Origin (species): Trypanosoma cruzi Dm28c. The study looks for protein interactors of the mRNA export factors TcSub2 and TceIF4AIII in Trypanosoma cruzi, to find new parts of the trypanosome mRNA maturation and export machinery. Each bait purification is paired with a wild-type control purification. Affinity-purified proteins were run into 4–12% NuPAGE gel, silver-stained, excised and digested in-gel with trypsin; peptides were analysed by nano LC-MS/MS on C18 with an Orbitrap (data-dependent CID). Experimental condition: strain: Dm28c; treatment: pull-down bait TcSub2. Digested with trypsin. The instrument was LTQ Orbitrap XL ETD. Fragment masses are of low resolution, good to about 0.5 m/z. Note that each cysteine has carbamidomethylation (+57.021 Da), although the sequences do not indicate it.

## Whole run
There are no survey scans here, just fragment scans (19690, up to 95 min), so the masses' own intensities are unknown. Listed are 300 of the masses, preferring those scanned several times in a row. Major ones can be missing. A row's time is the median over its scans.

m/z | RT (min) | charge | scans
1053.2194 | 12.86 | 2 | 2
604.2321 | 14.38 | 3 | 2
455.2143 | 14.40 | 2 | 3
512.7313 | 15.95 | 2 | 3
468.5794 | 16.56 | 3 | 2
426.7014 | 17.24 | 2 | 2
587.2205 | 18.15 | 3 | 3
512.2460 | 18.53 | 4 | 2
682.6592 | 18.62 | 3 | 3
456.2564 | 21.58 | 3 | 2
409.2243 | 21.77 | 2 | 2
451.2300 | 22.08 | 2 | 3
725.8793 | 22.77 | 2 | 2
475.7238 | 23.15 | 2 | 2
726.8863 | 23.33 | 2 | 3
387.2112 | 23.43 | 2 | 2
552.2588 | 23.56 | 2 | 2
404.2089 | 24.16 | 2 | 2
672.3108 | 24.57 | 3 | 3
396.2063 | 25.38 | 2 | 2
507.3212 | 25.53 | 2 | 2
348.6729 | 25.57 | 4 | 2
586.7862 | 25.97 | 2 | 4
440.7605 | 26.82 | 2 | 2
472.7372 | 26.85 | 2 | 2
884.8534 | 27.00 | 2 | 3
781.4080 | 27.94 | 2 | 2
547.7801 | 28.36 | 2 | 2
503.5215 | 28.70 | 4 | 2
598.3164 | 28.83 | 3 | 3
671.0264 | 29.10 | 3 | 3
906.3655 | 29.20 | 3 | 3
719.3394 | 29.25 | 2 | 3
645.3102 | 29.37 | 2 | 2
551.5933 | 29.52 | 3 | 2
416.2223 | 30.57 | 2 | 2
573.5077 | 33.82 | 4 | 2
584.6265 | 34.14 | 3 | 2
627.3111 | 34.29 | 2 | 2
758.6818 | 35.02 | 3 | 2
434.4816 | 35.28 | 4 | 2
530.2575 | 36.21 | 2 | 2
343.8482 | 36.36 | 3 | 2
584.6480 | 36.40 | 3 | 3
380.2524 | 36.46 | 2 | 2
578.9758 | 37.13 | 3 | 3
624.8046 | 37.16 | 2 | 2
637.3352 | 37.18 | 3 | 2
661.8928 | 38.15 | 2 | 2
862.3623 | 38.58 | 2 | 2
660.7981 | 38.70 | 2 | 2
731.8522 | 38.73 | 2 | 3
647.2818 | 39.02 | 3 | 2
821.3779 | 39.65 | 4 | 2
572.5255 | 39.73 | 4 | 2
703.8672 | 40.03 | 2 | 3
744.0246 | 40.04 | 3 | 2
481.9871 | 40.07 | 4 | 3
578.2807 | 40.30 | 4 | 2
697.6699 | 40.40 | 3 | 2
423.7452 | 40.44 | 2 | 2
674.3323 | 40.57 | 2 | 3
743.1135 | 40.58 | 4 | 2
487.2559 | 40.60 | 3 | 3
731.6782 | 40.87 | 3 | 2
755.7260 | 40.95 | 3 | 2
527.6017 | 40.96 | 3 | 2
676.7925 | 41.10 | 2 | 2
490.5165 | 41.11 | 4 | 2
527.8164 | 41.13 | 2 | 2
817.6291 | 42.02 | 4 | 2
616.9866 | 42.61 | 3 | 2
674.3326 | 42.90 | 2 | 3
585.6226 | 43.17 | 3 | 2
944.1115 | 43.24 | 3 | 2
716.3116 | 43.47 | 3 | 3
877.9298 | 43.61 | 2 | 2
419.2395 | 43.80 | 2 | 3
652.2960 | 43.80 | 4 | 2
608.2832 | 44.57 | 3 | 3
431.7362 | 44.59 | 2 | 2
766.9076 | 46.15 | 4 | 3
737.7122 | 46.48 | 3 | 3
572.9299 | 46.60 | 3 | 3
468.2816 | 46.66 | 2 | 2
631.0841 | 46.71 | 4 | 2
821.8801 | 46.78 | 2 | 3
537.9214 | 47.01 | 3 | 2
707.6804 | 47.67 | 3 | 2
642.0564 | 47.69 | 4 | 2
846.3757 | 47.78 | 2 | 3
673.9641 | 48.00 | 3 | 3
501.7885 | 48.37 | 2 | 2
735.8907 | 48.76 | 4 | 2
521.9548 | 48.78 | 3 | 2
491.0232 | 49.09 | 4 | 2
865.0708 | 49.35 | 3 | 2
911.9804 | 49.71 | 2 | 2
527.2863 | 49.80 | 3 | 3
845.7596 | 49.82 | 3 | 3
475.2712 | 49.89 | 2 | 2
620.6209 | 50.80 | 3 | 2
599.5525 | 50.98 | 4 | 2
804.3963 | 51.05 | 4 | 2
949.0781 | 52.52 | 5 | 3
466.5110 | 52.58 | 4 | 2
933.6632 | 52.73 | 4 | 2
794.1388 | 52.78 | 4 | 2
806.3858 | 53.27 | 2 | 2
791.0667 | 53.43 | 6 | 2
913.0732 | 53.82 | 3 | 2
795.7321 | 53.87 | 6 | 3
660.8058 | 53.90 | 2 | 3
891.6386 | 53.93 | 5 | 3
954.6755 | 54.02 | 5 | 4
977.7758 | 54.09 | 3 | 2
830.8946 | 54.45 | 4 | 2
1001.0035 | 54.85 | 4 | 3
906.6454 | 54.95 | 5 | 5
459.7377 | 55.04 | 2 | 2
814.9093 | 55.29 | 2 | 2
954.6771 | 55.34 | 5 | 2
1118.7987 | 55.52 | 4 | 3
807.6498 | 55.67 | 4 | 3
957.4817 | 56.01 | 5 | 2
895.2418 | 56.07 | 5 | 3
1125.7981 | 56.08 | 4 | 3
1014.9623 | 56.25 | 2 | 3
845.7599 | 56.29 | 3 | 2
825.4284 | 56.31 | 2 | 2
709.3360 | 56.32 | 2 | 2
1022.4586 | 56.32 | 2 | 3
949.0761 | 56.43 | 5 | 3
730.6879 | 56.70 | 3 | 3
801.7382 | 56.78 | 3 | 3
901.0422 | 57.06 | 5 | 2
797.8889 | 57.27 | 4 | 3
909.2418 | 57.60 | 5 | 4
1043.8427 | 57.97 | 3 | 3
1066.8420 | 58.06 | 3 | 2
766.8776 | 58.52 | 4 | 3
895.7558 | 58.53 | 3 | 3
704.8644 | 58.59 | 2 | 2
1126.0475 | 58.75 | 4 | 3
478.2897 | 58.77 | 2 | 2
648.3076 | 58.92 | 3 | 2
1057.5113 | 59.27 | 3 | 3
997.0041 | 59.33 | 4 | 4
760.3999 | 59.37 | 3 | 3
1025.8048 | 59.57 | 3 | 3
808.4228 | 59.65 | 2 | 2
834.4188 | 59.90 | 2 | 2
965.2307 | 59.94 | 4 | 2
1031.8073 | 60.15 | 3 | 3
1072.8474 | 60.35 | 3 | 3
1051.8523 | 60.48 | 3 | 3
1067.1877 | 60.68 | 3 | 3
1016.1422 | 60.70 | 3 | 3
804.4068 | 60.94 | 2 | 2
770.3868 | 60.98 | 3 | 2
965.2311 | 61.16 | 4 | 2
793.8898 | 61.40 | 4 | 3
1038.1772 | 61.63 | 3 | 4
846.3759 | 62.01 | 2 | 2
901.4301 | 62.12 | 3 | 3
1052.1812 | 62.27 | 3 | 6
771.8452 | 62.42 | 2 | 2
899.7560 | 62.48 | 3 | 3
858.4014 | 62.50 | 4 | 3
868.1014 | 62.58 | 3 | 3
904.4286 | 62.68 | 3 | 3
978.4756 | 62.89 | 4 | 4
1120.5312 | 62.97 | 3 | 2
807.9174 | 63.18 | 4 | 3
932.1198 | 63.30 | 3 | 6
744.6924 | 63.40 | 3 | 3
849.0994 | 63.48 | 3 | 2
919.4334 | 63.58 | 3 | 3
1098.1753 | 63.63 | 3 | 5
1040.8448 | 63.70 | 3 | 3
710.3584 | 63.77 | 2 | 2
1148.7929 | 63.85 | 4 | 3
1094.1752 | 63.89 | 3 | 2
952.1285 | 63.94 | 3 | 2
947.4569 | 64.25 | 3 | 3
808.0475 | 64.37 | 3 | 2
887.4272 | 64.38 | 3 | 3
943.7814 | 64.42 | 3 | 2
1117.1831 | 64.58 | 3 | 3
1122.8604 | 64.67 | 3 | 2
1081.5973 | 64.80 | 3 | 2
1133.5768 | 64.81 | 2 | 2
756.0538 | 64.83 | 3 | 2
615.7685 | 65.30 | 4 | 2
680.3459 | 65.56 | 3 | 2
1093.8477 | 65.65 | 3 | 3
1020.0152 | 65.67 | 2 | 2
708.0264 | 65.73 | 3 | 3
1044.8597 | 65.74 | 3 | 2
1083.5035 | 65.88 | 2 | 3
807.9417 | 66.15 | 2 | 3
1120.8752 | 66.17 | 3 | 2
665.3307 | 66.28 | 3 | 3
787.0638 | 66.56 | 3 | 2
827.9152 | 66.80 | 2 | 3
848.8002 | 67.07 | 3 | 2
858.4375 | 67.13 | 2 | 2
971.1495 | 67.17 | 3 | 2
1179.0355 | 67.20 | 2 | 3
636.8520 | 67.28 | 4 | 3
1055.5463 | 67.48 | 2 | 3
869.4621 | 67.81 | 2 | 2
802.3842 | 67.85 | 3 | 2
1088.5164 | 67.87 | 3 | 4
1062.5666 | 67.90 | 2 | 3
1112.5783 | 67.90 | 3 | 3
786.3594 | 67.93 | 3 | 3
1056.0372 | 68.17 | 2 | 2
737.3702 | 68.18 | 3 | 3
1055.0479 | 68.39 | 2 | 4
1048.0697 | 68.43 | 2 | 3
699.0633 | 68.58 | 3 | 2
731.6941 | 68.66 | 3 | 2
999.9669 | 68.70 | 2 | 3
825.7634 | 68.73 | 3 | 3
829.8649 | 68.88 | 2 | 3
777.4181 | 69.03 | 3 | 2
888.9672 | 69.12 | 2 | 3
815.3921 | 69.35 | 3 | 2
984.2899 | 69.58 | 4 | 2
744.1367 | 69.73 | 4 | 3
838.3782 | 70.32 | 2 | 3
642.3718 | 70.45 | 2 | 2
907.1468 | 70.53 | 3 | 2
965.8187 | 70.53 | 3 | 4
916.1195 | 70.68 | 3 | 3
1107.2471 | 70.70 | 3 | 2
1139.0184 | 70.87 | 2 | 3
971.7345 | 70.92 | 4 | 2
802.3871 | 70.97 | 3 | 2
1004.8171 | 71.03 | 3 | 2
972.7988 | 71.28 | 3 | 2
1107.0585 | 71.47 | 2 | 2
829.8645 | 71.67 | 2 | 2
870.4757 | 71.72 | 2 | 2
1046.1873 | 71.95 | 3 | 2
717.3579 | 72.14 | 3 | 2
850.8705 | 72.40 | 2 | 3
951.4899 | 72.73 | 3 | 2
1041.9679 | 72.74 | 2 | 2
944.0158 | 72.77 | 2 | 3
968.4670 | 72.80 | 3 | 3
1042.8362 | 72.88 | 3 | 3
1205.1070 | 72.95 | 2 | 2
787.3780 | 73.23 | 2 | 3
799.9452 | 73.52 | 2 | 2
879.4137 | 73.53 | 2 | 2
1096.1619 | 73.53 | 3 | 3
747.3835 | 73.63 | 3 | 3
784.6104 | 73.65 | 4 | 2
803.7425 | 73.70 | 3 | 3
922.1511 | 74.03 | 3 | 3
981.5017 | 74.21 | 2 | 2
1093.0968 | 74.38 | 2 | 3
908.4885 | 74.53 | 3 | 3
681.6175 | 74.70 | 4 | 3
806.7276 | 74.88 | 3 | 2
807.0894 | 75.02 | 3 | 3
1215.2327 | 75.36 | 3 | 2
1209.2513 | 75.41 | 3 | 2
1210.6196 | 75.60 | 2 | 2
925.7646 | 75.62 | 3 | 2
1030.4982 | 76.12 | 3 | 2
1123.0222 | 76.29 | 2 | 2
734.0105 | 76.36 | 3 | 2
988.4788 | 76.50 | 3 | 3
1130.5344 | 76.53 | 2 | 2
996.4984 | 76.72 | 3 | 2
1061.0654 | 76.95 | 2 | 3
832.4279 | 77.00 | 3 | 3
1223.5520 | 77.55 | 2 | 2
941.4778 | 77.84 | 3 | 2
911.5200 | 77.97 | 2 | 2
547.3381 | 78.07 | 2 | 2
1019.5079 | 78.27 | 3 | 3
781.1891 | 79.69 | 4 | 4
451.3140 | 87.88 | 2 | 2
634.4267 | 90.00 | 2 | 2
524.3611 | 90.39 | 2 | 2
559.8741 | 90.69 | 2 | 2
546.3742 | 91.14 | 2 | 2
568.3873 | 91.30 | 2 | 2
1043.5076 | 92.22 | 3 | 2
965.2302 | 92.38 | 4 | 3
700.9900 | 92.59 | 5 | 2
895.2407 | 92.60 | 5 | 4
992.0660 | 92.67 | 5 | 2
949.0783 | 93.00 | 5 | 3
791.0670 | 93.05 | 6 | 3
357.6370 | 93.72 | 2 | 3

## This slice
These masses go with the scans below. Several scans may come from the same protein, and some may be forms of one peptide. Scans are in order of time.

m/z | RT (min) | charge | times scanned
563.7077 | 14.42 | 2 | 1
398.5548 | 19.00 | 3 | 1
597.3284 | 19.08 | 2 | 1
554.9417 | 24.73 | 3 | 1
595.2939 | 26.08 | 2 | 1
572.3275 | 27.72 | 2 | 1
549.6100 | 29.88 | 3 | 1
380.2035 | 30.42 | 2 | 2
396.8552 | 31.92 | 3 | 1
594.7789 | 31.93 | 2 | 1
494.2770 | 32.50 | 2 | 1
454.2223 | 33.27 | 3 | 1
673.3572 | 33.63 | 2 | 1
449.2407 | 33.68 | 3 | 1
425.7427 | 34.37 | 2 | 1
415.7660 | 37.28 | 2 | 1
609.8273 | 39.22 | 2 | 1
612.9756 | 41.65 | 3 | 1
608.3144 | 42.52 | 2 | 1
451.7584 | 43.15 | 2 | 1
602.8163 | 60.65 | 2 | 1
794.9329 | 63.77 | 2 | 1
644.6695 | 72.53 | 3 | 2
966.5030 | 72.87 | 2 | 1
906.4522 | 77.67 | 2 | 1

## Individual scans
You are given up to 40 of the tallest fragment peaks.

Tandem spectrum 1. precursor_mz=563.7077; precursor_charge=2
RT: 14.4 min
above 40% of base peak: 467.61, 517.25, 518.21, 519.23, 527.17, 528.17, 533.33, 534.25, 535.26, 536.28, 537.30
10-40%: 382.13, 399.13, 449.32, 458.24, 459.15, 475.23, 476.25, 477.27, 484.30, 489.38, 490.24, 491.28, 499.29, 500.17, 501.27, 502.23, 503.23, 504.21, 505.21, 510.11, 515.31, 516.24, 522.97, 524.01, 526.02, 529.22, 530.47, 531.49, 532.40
Top hit: unidentified

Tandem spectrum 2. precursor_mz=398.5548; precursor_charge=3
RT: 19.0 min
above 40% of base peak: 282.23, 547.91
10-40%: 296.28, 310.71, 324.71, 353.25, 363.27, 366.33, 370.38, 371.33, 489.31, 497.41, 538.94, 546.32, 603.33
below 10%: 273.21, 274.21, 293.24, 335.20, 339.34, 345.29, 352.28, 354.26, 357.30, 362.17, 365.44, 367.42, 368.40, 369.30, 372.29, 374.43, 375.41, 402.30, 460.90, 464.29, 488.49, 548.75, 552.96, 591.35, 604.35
Top hit: VTRPHGGSGAVR
Reliability: 99%
Source protein: Ribosomal protein L35A, putative (Tc00.1047053506559.470, Q4E581)
Assigned peaks:
| m/z | ion |
|---|---|
| 547.91 | y11^2 |
| 603.33 | y7 |
| 497.41 | y10^2 |
| 353.25 | b7^2 |
| 296.28 | b5^2 |
| 324.71 | b6^2 |
| 546.32 | y6 |
| 489.31 | y5 |
| 357.30 | b3 |
| 591.35 | b5 |
| 402.30 | y4 |
| 604.35 | y7 13C |
| 460.90 | b10^2 |
| 345.29 | y3 |

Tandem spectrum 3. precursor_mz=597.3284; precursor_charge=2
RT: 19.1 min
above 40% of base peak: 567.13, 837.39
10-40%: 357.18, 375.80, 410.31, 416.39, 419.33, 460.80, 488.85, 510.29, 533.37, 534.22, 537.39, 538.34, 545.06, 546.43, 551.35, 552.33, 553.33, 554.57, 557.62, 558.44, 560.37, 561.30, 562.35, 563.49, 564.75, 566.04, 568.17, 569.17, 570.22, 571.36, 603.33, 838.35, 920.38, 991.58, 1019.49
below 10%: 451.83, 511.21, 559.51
Top hit: VTRPHGGSGAVR
Reliability: 99%
Source protein: Ribosomal protein L35A, putative (Tc00.1047053506559.470, Q4E581)
Assigned peaks:
| m/z | ion |
|---|---|
| 837.39 | y9 |
| 838.35 | y9 13C |
| 603.33 | y7 |
| 357.18 | b3 |
| 1019.49 | b11 |
| 419.33 | y9^2 |
| 510.29 | b11^2 |
| 920.38 | b10 |

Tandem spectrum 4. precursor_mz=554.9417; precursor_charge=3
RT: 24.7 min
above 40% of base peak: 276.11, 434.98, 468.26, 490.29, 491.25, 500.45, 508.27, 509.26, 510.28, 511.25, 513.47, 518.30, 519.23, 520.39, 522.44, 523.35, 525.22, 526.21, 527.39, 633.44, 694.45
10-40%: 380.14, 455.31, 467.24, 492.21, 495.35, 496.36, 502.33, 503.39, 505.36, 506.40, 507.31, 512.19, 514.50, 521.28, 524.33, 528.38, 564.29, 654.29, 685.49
Top hit: TGKTEHLTSAM[+15.9949]VDTR
Reliability: 90%
Source protein: Putative 40S ribosomal protein S18 (C3747_73g46, A0A2V2VNS9)
Assigned peaks:
| m/z | ion |
|---|---|
| 694.45 | b13^2 |
| 276.11 | y2 |
| 434.98 | b8^2 |
| 490.29 | y4 |
| 505.36 | y9^2 |
| 685.49 | b13-H2O^2 |
| 654.29 | b6 |

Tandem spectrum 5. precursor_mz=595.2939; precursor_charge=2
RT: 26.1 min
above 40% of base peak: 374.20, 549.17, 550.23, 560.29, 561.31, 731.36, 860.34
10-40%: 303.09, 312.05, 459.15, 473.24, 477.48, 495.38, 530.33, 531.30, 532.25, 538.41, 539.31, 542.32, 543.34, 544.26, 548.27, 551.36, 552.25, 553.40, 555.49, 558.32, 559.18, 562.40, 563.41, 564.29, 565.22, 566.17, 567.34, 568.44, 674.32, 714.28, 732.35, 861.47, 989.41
Top hit: LSEEGNSVAQR
Reliability: 99%
Source protein: Uncharacterized protein (TCDM_05988, V5AXP2)
Assigned peaks:
| m/z | ion |
|---|---|
| 731.36 | y7 |
| 560.29 | y5 |
| 374.20 | y3 |
| 860.34 | y8 |
| 473.24 | y4 |
| 674.32 | y6 |
| 732.35 | y7 13C |
| 303.09 | y2 |
| 542.32 | y5-H2O |
| 989.41 | y9 |
| 861.47 | y8 13C |
| 714.28 | y7-NH3 |
| 459.15 | b4 |
| 312.05 | b3-H2O |
| 495.38 | y9^2 |

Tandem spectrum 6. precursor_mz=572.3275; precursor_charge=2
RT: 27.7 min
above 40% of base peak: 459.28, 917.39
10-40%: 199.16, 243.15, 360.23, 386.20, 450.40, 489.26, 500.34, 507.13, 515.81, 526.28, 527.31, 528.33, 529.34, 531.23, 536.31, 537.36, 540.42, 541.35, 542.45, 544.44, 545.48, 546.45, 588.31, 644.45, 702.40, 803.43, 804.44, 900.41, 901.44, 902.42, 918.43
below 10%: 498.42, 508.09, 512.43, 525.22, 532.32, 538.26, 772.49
Top hit: LLNTNVEGKR
Reliability: 99%
Source protein: Putative 40S ribosomal protein S18 (C3747_73g46, A0A2V2VNS9)
Assigned peaks:
| m/z | ion |
|---|---|
| 459.28 | y8^2 |
| 917.39 | y8 |
| 515.81 | y9^2 |
| 702.40 | y6 |
| 489.26 | y4 |
| 803.43 | y7 |
| 918.43 | y8 13C |
| 588.31 | y5 |
| 360.23 | y3 |
| 900.41 | y8-NH3 |
| 199.16 | a2 |
| 804.44 | y7 13C |

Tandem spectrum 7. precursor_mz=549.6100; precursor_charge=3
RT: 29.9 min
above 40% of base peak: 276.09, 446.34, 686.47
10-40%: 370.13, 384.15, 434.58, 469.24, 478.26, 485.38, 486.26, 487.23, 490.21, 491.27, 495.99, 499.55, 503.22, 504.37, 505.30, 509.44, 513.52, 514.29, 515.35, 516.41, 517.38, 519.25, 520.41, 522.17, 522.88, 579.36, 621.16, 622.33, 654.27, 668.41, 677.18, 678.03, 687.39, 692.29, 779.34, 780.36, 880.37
Relative to scan 4, this peptide measures about 16.00 Da lighter. The peaks in common include that scan's b6, y2 and y4. Shifted by that mass, divided by the ion's charge: that scan's b13^2 to 686.47.
Top hit: TGKTEHLTSAMVDTR
Reliability: 99%
Source protein: Putative 40S ribosomal protein S18 (C3747_73g46, A0A2V2VNS9)
Assigned peaks:
| m/z | ion |
|---|---|
| 686.47 | b13^2 |
| 276.09 | y2 |
| 621.16 | y5 |
| 779.34 | y7 |
| 880.37 | y8 |
| 579.36 | b11^2 |
| 654.27 | b6 |
| 490.21 | y4 |
| 692.29 | y6 |
| 384.15 | b7^2 |
| 478.26 | b9^2 |
| 370.13 | b4-H2O |
| 469.24 | b9-H2O^2 |
| 780.36 | y7 13C |
| 622.33 | y5 13C |

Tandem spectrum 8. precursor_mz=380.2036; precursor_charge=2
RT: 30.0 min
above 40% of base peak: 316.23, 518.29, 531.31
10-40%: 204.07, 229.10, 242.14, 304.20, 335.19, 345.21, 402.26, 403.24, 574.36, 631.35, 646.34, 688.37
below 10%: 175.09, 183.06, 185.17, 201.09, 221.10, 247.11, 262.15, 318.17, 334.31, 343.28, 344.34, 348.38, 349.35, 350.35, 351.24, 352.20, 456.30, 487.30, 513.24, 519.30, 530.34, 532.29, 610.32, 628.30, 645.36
Top hit: AGIDVER
Reliability: 99%
Source protein: Putative 40S ribosomal protein S18 (C3747_73g46, A0A2V2VNS9)
Assigned peaks:
| m/z | ion |
|---|---|
| 518.29 | y4 |
| 316.23 | y5^2 |
| 403.24 | y3 |
| 631.35 | y5 |
| 304.20 | y2 |
| 242.14 | b3 |
| 688.37 | y6 |
| 519.30 | y4 13C |
| 175.09 | y1 |
| 456.30 | b5 |

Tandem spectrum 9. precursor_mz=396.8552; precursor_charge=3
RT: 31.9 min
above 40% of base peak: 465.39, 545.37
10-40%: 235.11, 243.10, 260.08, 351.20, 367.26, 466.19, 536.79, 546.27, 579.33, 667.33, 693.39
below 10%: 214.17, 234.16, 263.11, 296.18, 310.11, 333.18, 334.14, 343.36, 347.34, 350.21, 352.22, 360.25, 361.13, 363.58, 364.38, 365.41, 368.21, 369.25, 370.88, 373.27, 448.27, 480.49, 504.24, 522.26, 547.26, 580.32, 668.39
Top hit: VCYVYHGYK
Reliability: 99%
Source protein: Ribosomal protein L35A, putative (Tc00.1047053506559.470, Q4E581)
Assigned peaks:
| m/z | ion |
|---|---|
| 465.39 | y7^2 |
| 545.37 | y8^2 |
| 667.33 | y5 |
| 367.26 | y3 |
| 260.08 | b2 |
| 668.39 | y5 13C |
| 350.21 | y3-NH3 |
| 310.11 | y2 |
| 522.26 | b4 |

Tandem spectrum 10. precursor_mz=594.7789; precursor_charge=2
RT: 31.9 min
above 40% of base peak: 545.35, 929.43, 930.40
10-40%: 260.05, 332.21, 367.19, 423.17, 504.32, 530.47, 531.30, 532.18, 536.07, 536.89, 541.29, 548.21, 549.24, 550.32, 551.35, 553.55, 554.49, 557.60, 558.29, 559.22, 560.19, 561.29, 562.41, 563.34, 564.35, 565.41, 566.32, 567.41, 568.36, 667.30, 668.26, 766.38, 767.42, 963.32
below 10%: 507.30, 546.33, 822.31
The same neutral mass as scan 9, in a different charge state and at about the same time. Shared peaks include scan 9's b2, y3, y5 and y8^2.
Top hit: VCYVYHGYK
Reliability: 99%
Source protein: Ribosomal protein L35A, putative (Tc00.1047053506559.470, Q4E581)
Assigned peaks:
| m/z | ion |
|---|---|
| 929.43 | y7 |
| 545.35 | y8^2 |
| 930.40 | y7 13C |
| 766.38 | y6 |
| 667.30 | y5 |
| 260.05 | b2 |
| 504.32 | y4 or b4-H2O |
| 423.17 | b3 |
| 767.42 | y6 13C |
| 367.19 | y3 |
| 668.26 | y5 13C |
| 822.31 | b6 |

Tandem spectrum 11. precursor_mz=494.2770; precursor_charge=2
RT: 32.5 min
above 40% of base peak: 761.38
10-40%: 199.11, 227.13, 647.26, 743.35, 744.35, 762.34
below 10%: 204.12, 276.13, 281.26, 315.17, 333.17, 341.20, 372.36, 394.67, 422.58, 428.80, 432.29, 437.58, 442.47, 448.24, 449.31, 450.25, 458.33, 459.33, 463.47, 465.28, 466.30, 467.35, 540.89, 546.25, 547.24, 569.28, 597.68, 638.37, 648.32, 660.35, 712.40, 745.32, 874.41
Against scan 6, this peptide measures about 156.10 Da lighter. Moved by the same mass: that scan's y3 to 204.12 (y2 here), y4 to 333.17 (y3 here), y5 to 432.29 (y4 here), y6 to 546.25 (y5 here), y7 to 647.26 (y6 here).
Top hit: LLNTNVEGK
Reliability: 99%
Source protein: Putative 40S ribosomal protein S18 (C3747_73g46, A0A2V2VNS9)
Assigned peaks:
| m/z | ion |
|---|---|
| 761.38 | y7 |
| 762.34 | y7 13C |
| 199.11 | a2 |
| 647.26 | y6 |
| 227.13 | b2 |
| 743.35 | y7-H2O |
| 546.25 | y5 |
| 432.29 | y4 |
| 204.12 | y2 |
| 333.17 | y3 |
| 874.41 | y8 |
| 648.32 | y6 13C |
| 341.20 | b3 |
| 547.24 | y5 13C |
| 638.37 | b6-NH3 |

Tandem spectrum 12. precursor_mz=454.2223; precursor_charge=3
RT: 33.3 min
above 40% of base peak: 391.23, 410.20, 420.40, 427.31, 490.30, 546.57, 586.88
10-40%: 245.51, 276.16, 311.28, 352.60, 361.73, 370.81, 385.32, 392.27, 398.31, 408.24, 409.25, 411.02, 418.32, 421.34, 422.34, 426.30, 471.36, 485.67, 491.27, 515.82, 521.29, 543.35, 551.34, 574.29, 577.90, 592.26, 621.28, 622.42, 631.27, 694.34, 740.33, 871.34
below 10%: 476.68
Against scan 7, this peptide measures about 286.16 Da lighter. Recurring here: scan 7's y2, y4 and y5. Shifted by that mass, divided by the ion's charge: scan 7's b13^2 to 543.35 (b10^2 here).
Top hit: TEHLTSAMVDTR
Reliability: 90%
Source protein: Putative 40S ribosomal protein S18 (C3747_73g46, A0A2V2VNS9)
Assigned peaks:
| m/z | ion |
|---|---|
| 490.30 | y4 |
| 391.23 | y3 |
| 427.31 | b8-H2O^2 |
| 621.28 | y5 |
| 740.33 | b7 |
| 276.16 | y2 |
| 361.73 | b7-H2O^2 |
| 311.28 | y5^2 |
| 871.34 | b8 |
| 485.67 | b9^2 |
| 370.81 | b7^2 |
| 543.35 | b10^2 |
| 622.42 | y5 13C |
| 491.27 | y4 13C |
| 392.27 | y3 13C |
| 476.68 | b9-H2O^2 |

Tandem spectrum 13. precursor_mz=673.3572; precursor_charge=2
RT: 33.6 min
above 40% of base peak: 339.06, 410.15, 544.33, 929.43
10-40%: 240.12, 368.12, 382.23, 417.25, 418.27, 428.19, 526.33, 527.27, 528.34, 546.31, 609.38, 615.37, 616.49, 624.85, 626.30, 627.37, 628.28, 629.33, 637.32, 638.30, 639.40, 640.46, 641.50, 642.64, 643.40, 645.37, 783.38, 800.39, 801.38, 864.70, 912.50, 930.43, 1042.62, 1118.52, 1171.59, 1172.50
Top hit: RAGTLTAEELER
Reliability: 90%
Source protein: Putative 40S ribosomal protein S18 (C3747_73g46, A0A2V2VNS9)
Assigned peaks:
| m/z | ion |
|---|---|
| 929.43 | b9 |
| 368.12 | b4-H2O |
| 800.39 | b8 |
| 1171.59 | b11 |
| 546.31 | y4 |
| 417.25 | y3 |
| 1172.50 | b11 13C |
| 930.43 | b9 13C |
| 1118.52 | y10 |
| 912.50 | b9-NH3 |
| 801.38 | b8 13C |
| 1042.62 | b10 |
| 783.38 | b8-NH3 |

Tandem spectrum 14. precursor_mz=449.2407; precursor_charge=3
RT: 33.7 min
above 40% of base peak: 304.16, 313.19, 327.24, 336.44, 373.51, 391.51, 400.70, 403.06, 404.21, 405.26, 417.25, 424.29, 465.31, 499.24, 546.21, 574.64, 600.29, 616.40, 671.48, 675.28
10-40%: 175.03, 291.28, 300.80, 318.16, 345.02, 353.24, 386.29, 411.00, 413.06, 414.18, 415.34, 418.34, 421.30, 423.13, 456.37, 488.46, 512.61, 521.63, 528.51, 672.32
Top hit: RAGTLTAEELER
Reliability: 99%
Source protein: Putative 40S ribosomal protein S18 (C3747_73g46, A0A2V2VNS9)
Assigned peaks:
| m/z | ion |
|---|---|
| 417.25 | y3 |
| 546.21 | y4 |
| 675.28 | y5 |
| 400.70 | b8^2 |
| 600.29 | b6 |
| 499.24 | b5 |
| 304.16 | y2 |
| 424.29 | y7^2 |
| 465.31 | b9^2 |
| 373.51 | y6^2 |
| 336.44 | b7^2 |
| 300.80 | b6^2 |
| 175.03 | y1 |
| 386.29 | b4 |
| 418.34 | y3 13C |

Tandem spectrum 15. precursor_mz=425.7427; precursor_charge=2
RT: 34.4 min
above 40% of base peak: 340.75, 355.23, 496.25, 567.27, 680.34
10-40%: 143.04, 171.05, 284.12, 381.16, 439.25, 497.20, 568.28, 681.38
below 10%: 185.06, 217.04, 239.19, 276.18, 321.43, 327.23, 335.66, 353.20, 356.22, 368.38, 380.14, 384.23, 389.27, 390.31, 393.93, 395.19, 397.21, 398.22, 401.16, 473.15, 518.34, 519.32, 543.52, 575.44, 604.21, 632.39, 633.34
Top hit: AVLAGYTR
Reliability: 99%
Source protein: Ribosomal protein L35A, putative (Tc00.1047053506559.470, Q4E581)
Assigned peaks:
| m/z | ion |
|---|---|
| 496.25 | y4 |
| 680.34 | y6 |
| 340.75 | y6^2 |
| 567.27 | y5 |
| 355.23 | b4 |
| 284.12 | b3 or y5^2 |
| 681.38 | y6 13C |
| 171.05 | b2 |
| 497.20 | y4 13C |
| 568.28 | y5 13C |
| 439.25 | y3 |
| 143.04 | a2 |
| 381.16 | y7-H2O^2 |
| 327.23 | a4 |
| 356.22 | b4 13C |
| 384.23 | a5 |
| 575.44 | b6 |
| 276.18 | y2 |

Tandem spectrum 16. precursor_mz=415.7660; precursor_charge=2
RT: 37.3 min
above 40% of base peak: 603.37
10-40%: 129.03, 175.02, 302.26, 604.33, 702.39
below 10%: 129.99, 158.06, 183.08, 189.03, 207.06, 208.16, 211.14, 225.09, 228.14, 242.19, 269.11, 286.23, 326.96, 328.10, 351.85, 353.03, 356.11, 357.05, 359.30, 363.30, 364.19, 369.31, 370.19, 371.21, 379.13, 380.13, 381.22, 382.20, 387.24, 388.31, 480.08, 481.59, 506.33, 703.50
Top hit: KVPFALR
Reliability: 85%
Source protein: Putative 40S ribosomal protein S18 (C3747_73g46, A0A2V2VNS9)
Assigned peaks:
| m/z | ion |
|---|---|
| 603.37 | y5 |
| 604.33 | y5 13C |
| 302.26 | y5^2 |
| 702.39 | y6 |
| 175.02 | y1 |
| 228.14 | b2 |
| 351.85 | y6^2 |
| 703.50 | y6 13C |
| 359.30 | y3 |
| 211.14 | b2-NH3 |
| 506.33 | y4 |
| 158.06 | y1-NH3 |

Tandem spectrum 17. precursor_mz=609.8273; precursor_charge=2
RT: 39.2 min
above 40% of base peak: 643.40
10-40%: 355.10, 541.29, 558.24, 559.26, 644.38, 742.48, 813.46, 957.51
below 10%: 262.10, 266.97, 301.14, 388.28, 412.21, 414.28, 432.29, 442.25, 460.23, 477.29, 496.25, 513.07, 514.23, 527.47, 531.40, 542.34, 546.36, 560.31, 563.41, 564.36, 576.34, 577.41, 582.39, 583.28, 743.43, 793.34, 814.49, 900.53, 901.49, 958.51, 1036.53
Top hit: FNGSAVPASAIGK
Reliability: 99%
Source protein: Ribosomal protein L35A, putative (Tc00.1047053506559.470, Q4E581)
Assigned peaks:
| m/z | ion |
|---|---|
| 643.40 | y7 |
| 644.38 | y7 13C |
| 559.26 | b6-NH3 |
| 742.48 | y8 |
| 813.46 | y9 |
| 957.51 | y11 |
| 558.24 | b6-H2O |
| 576.34 | b6 |
| 900.53 | y10 |
| 743.43 | y8 13C |
| 460.23 | b5-NH3 |
| 958.51 | y11 13C |
| 560.31 | b6-NH3 13C |
| 262.10 | b2 |
| 301.14 | b3-H2O |
| 577.41 | b6 13C |
| 901.49 | y10 13C |
| 546.36 | y6 |
| 477.29 | b5 |

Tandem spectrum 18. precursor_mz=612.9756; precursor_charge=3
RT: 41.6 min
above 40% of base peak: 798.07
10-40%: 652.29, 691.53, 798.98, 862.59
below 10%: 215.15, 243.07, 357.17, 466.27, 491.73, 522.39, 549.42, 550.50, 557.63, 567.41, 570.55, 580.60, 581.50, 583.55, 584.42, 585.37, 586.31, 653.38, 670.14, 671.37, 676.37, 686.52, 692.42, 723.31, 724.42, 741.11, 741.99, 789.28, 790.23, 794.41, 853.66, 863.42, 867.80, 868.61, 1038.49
Top hit: IENVNTKEDAAWYVGK
Reliability: 99%
Source protein: Ribosomal protein L35A, putative (Tc00.1047053506559.470, Q4E581)
Assigned peaks:
| m/z | ion |
|---|---|
| 798.07 | y14^2 |
| 691.53 | y12^2 |
| 862.59 | y15^2 |
| 652.29 | y5 |
| 789.28 | y14-NH3^2 or y14-H2O^2 |
| 741.11 | y13^2 |
| 466.27 | y4 |
| 723.31 | y6 |
| 243.07 | b2 |
| 653.38 | y5 13C |
| 522.39 | b9^2 |
| 686.52 | b12^2 |
| 724.42 | y6 13C |
| 215.15 | a2 |
| 794.41 | y7 |
| 357.17 | b3 |
| 1038.49 | y9 |
| 557.63 | b10^2 |

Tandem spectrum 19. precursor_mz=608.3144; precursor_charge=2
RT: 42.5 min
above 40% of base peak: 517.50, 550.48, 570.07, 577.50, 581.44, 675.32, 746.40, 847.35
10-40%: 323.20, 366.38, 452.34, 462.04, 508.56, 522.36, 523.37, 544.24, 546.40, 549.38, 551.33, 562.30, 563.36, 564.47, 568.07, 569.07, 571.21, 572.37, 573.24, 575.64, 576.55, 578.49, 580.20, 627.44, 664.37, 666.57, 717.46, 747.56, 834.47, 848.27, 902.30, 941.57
Top hit: none found

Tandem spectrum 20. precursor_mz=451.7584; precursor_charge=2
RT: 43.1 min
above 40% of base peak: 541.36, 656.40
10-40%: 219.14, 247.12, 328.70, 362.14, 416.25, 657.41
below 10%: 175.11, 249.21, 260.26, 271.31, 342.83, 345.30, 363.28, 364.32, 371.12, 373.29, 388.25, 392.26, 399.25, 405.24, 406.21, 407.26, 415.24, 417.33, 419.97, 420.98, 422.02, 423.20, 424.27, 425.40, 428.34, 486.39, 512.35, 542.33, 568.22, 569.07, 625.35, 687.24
Top hit: FVDPVAVR
Reliability: 95%
Source protein: Uncharacterized protein (TCDM_05988, V5AXP2)
Assigned peaks:
| m/z | ion |
|---|---|
| 656.40 | y6 |
| 541.36 | y5 |
| 219.14 | a2 |
| 362.14 | b3 |
| 247.12 | b2 |
| 657.41 | y6 13C |
| 328.70 | y6^2 |
| 542.33 | y5 13C |
| 175.11 | y1 |
| 345.30 | y3 |
| 363.28 | b3 13C |

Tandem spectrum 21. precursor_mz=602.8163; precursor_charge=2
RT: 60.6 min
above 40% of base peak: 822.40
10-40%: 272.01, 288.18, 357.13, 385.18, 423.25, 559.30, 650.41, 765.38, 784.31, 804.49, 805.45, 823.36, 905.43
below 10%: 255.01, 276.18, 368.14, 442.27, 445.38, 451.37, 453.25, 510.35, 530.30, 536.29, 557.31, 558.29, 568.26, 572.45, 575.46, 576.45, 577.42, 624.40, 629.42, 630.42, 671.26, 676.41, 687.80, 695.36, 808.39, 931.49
Top hit: AVEM[+15.9949]EVEILR
Reliability: 60%
Could also be: DVETMVEIIR 15%
More than one peptide fits the precursor and some of the fragments.
Assigned peaks for the first candidate:
| m/z | ion |
|---|---|
| 288.18 | y2 |
| 804.49 | b7 |
| 905.43 | y7 |
| 453.25 | y7^2 |
| 558.29 | b5-H2O |
| 576.45 | b5 |
| 530.30 | y4 |
| 629.42 | y5 |

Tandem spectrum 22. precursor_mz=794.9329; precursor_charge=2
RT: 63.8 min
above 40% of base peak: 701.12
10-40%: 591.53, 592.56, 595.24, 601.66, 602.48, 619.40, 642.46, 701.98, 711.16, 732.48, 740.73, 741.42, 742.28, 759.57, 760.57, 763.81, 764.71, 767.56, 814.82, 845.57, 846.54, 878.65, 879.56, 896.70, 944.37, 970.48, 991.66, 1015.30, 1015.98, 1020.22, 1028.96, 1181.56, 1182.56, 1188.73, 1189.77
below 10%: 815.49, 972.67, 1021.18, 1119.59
Top hit: TSPDPFVLIGTSGIGK
Reliability: 90%
Source protein: Retrotransposon hot spot (RHS) protein (TCDM_10230, V5BCL4)
Assigned peaks:
| m/z | ion |
|---|---|
| 701.12 | y14^2 |
| 732.48 | y8 |
| 619.40 | y7 |
| 845.57 | y9 |
| 1188.73 | y12 |
| 1189.77 | y12 13C |
| 846.54 | y9 13C |
| 970.48 | b9 |

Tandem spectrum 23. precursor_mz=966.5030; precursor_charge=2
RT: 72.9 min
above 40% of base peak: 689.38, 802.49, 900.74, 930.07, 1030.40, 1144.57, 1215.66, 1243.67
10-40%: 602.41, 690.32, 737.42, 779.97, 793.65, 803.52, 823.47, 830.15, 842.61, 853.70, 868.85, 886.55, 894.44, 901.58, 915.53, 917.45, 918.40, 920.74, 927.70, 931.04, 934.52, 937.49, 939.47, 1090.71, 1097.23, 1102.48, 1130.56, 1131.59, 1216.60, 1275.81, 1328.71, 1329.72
Top hit: VFLDEIANDILSEQTPK
Reliability: 99%
Source protein: Replication factor C (TCDM_05960, V5BM57)
Assigned peaks:
| m/z | ion |
|---|---|
| 1215.66 | y11 |
| 689.38 | y6 |
| 1144.57 | y10 |
| 802.49 | y7 |
| 1030.40 | y9 |
| 1243.67 | b11 |
| 915.53 | y8 |
| 1216.60 | y11 13C |
| 917.45 | y16^2 |
| 1130.56 | b10 |
| 1328.71 | y12 |
| 1131.59 | b10 13C |
| 602.41 | y5 |
| 690.32 | y6 13C |
| 1329.72 | y12 13C |

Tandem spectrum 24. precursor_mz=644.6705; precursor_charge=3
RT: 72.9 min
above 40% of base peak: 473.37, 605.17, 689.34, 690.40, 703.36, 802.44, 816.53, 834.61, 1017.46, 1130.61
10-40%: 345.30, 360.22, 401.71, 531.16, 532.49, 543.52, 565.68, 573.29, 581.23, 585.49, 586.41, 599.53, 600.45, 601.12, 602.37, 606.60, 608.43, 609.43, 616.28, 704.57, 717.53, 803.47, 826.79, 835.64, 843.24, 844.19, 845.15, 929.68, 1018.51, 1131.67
Same neutral mass as scan 23, at another charge and at about the same time. Recurring here: that scan's b10, y5, y6 and y7.
Top hit: VFLDEIANDILSEQTPK
Reliability: 99%
Source protein: Replication factor C (TCDM_05960, V5BM57)
Assigned peaks:
| m/z | ion |
|---|---|
| 689.34 | y6 |
| 802.44 | y7 |
| 1017.46 | b9 |
| 1130.61 | b10 |
| 690.40 | y6 13C |
| 473.37 | y4 |
| 1018.51 | b9 13C |
| 345.30 | y3 |
| 803.47 | y7 13C |
| 602.37 | y5 |
| 586.41 | b5-H2O |
| 845.15 | b15^2 |
| 717.53 | b6 |
| 401.71 | y7^2 |
| 360.22 | b3 |
| 1131.67 | b10 13C |
| 565.68 | b10^2 |
| 608.43 | y11^2 |
| 599.53 | y11-H2O^2 |
| 573.29 | y10^2 |

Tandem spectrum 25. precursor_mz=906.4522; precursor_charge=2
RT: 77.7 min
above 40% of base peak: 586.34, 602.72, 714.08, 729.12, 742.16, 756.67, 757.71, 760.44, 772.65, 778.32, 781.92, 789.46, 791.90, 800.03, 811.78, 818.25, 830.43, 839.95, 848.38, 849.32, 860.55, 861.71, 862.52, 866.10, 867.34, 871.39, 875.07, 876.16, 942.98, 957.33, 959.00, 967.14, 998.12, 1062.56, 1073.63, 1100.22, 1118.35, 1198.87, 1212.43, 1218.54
Top hit: unassigned

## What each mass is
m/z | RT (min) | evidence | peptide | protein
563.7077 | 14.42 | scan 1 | no label | -
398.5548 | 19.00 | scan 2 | VTRPHGGSGAVR | Ribosomal protein L35A, putative (Q4E581)
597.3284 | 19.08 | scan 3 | VTRPHGGSGAVR | Ribosomal protein L35A, putative (Q4E581)
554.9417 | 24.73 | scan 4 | TGKTEHLTSAM[+15.9949]VDTR | Putative 40S ribosomal protein S18 (A0A2V2VNS9)
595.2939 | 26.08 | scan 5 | LSEEGNSVAQR | Uncharacterized protein (V5AXP2)
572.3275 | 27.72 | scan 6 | LLNTNVEGKR | Putative 40S ribosomal protein S18 (A0A2V2VNS9)
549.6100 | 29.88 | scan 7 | TGKTEHLTSAMVDTR | Putative 40S ribosomal protein S18 (A0A2V2VNS9)
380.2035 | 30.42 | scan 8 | AGIDVER | Putative 40S ribosomal protein S18 (A0A2V2VNS9)
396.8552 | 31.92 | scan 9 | VCYVYHGYK | Ribosomal protein L35A, putative (Q4E581)
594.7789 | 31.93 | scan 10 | VCYVYHGYK | Ribosomal protein L35A, putative (Q4E581)
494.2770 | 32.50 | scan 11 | LLNTNVEGK | Putative 40S ribosomal protein S18 (A0A2V2VNS9)
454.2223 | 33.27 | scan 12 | TEHLTSAMVDTR | Putative 40S ribosomal protein S18 (A0A2V2VNS9)
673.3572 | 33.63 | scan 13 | RAGTLTAEELER | Putative 40S ribosomal protein S18 (A0A2V2VNS9)
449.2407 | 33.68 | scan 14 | RAGTLTAEELER | Putative 40S ribosomal protein S18 (A0A2V2VNS9)
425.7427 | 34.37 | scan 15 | AVLAGYTR | Ribosomal protein L35A, putative (Q4E581)
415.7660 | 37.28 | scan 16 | KVPFALR | Putative 40S ribosomal protein S18 (A0A2V2VNS9)
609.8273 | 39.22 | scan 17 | FNGSAVPASAIGK | Ribosomal protein L35A, putative (Q4E581)
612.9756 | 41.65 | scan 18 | IENVNTKEDAAWYVGK | Ribosomal protein L35A, putative (Q4E581)
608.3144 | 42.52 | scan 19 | no label | -
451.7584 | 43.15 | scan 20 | FVDPVAVR | Uncharacterized protein (V5AXP2)
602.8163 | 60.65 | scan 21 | AVEM[+15.9949]EVEILR (uncertain) | -
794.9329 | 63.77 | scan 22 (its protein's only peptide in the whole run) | TSPDPFVLIGTSGIGK | Retrotransposon hot spot (RHS) protein (V5BCL4) (rests on one peptide)
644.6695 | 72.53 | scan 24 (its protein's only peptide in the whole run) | VFLDEIANDILSEQTPK | Replication factor C (V5BM57) (rests on one peptide)
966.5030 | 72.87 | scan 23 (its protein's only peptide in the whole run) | VFLDEIANDILSEQTPK | Replication factor C (V5BM57) (rests on one peptide)
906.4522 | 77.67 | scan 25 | no label | -

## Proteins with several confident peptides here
- Scans 2, 3, 9, 10, 15, 17 and 18: 5 peptides of Ribosomal protein L35A, putative (Tc00.1047053506559.470, Q4E581). These scans cover residues 42-49, 63-78, 80-88, 112-123 and 126-138 of its 149 residues.
- Scans 4, 6, 7, 8, 11, 12, 13, 14 and 16: 7 peptides of Putative 40S ribosomal protein S18 (C3747_73g46, A0A2V2VNS9). These scans cover residues 16-32, 49-67 and 93-107 of its 153 residues.
- Scans 5 and 20: 2 peptides of Uncharacterized protein (TCDM_05988, V5AXP2). These scans cover residues 128-138 and 152-159 of its 304 residues.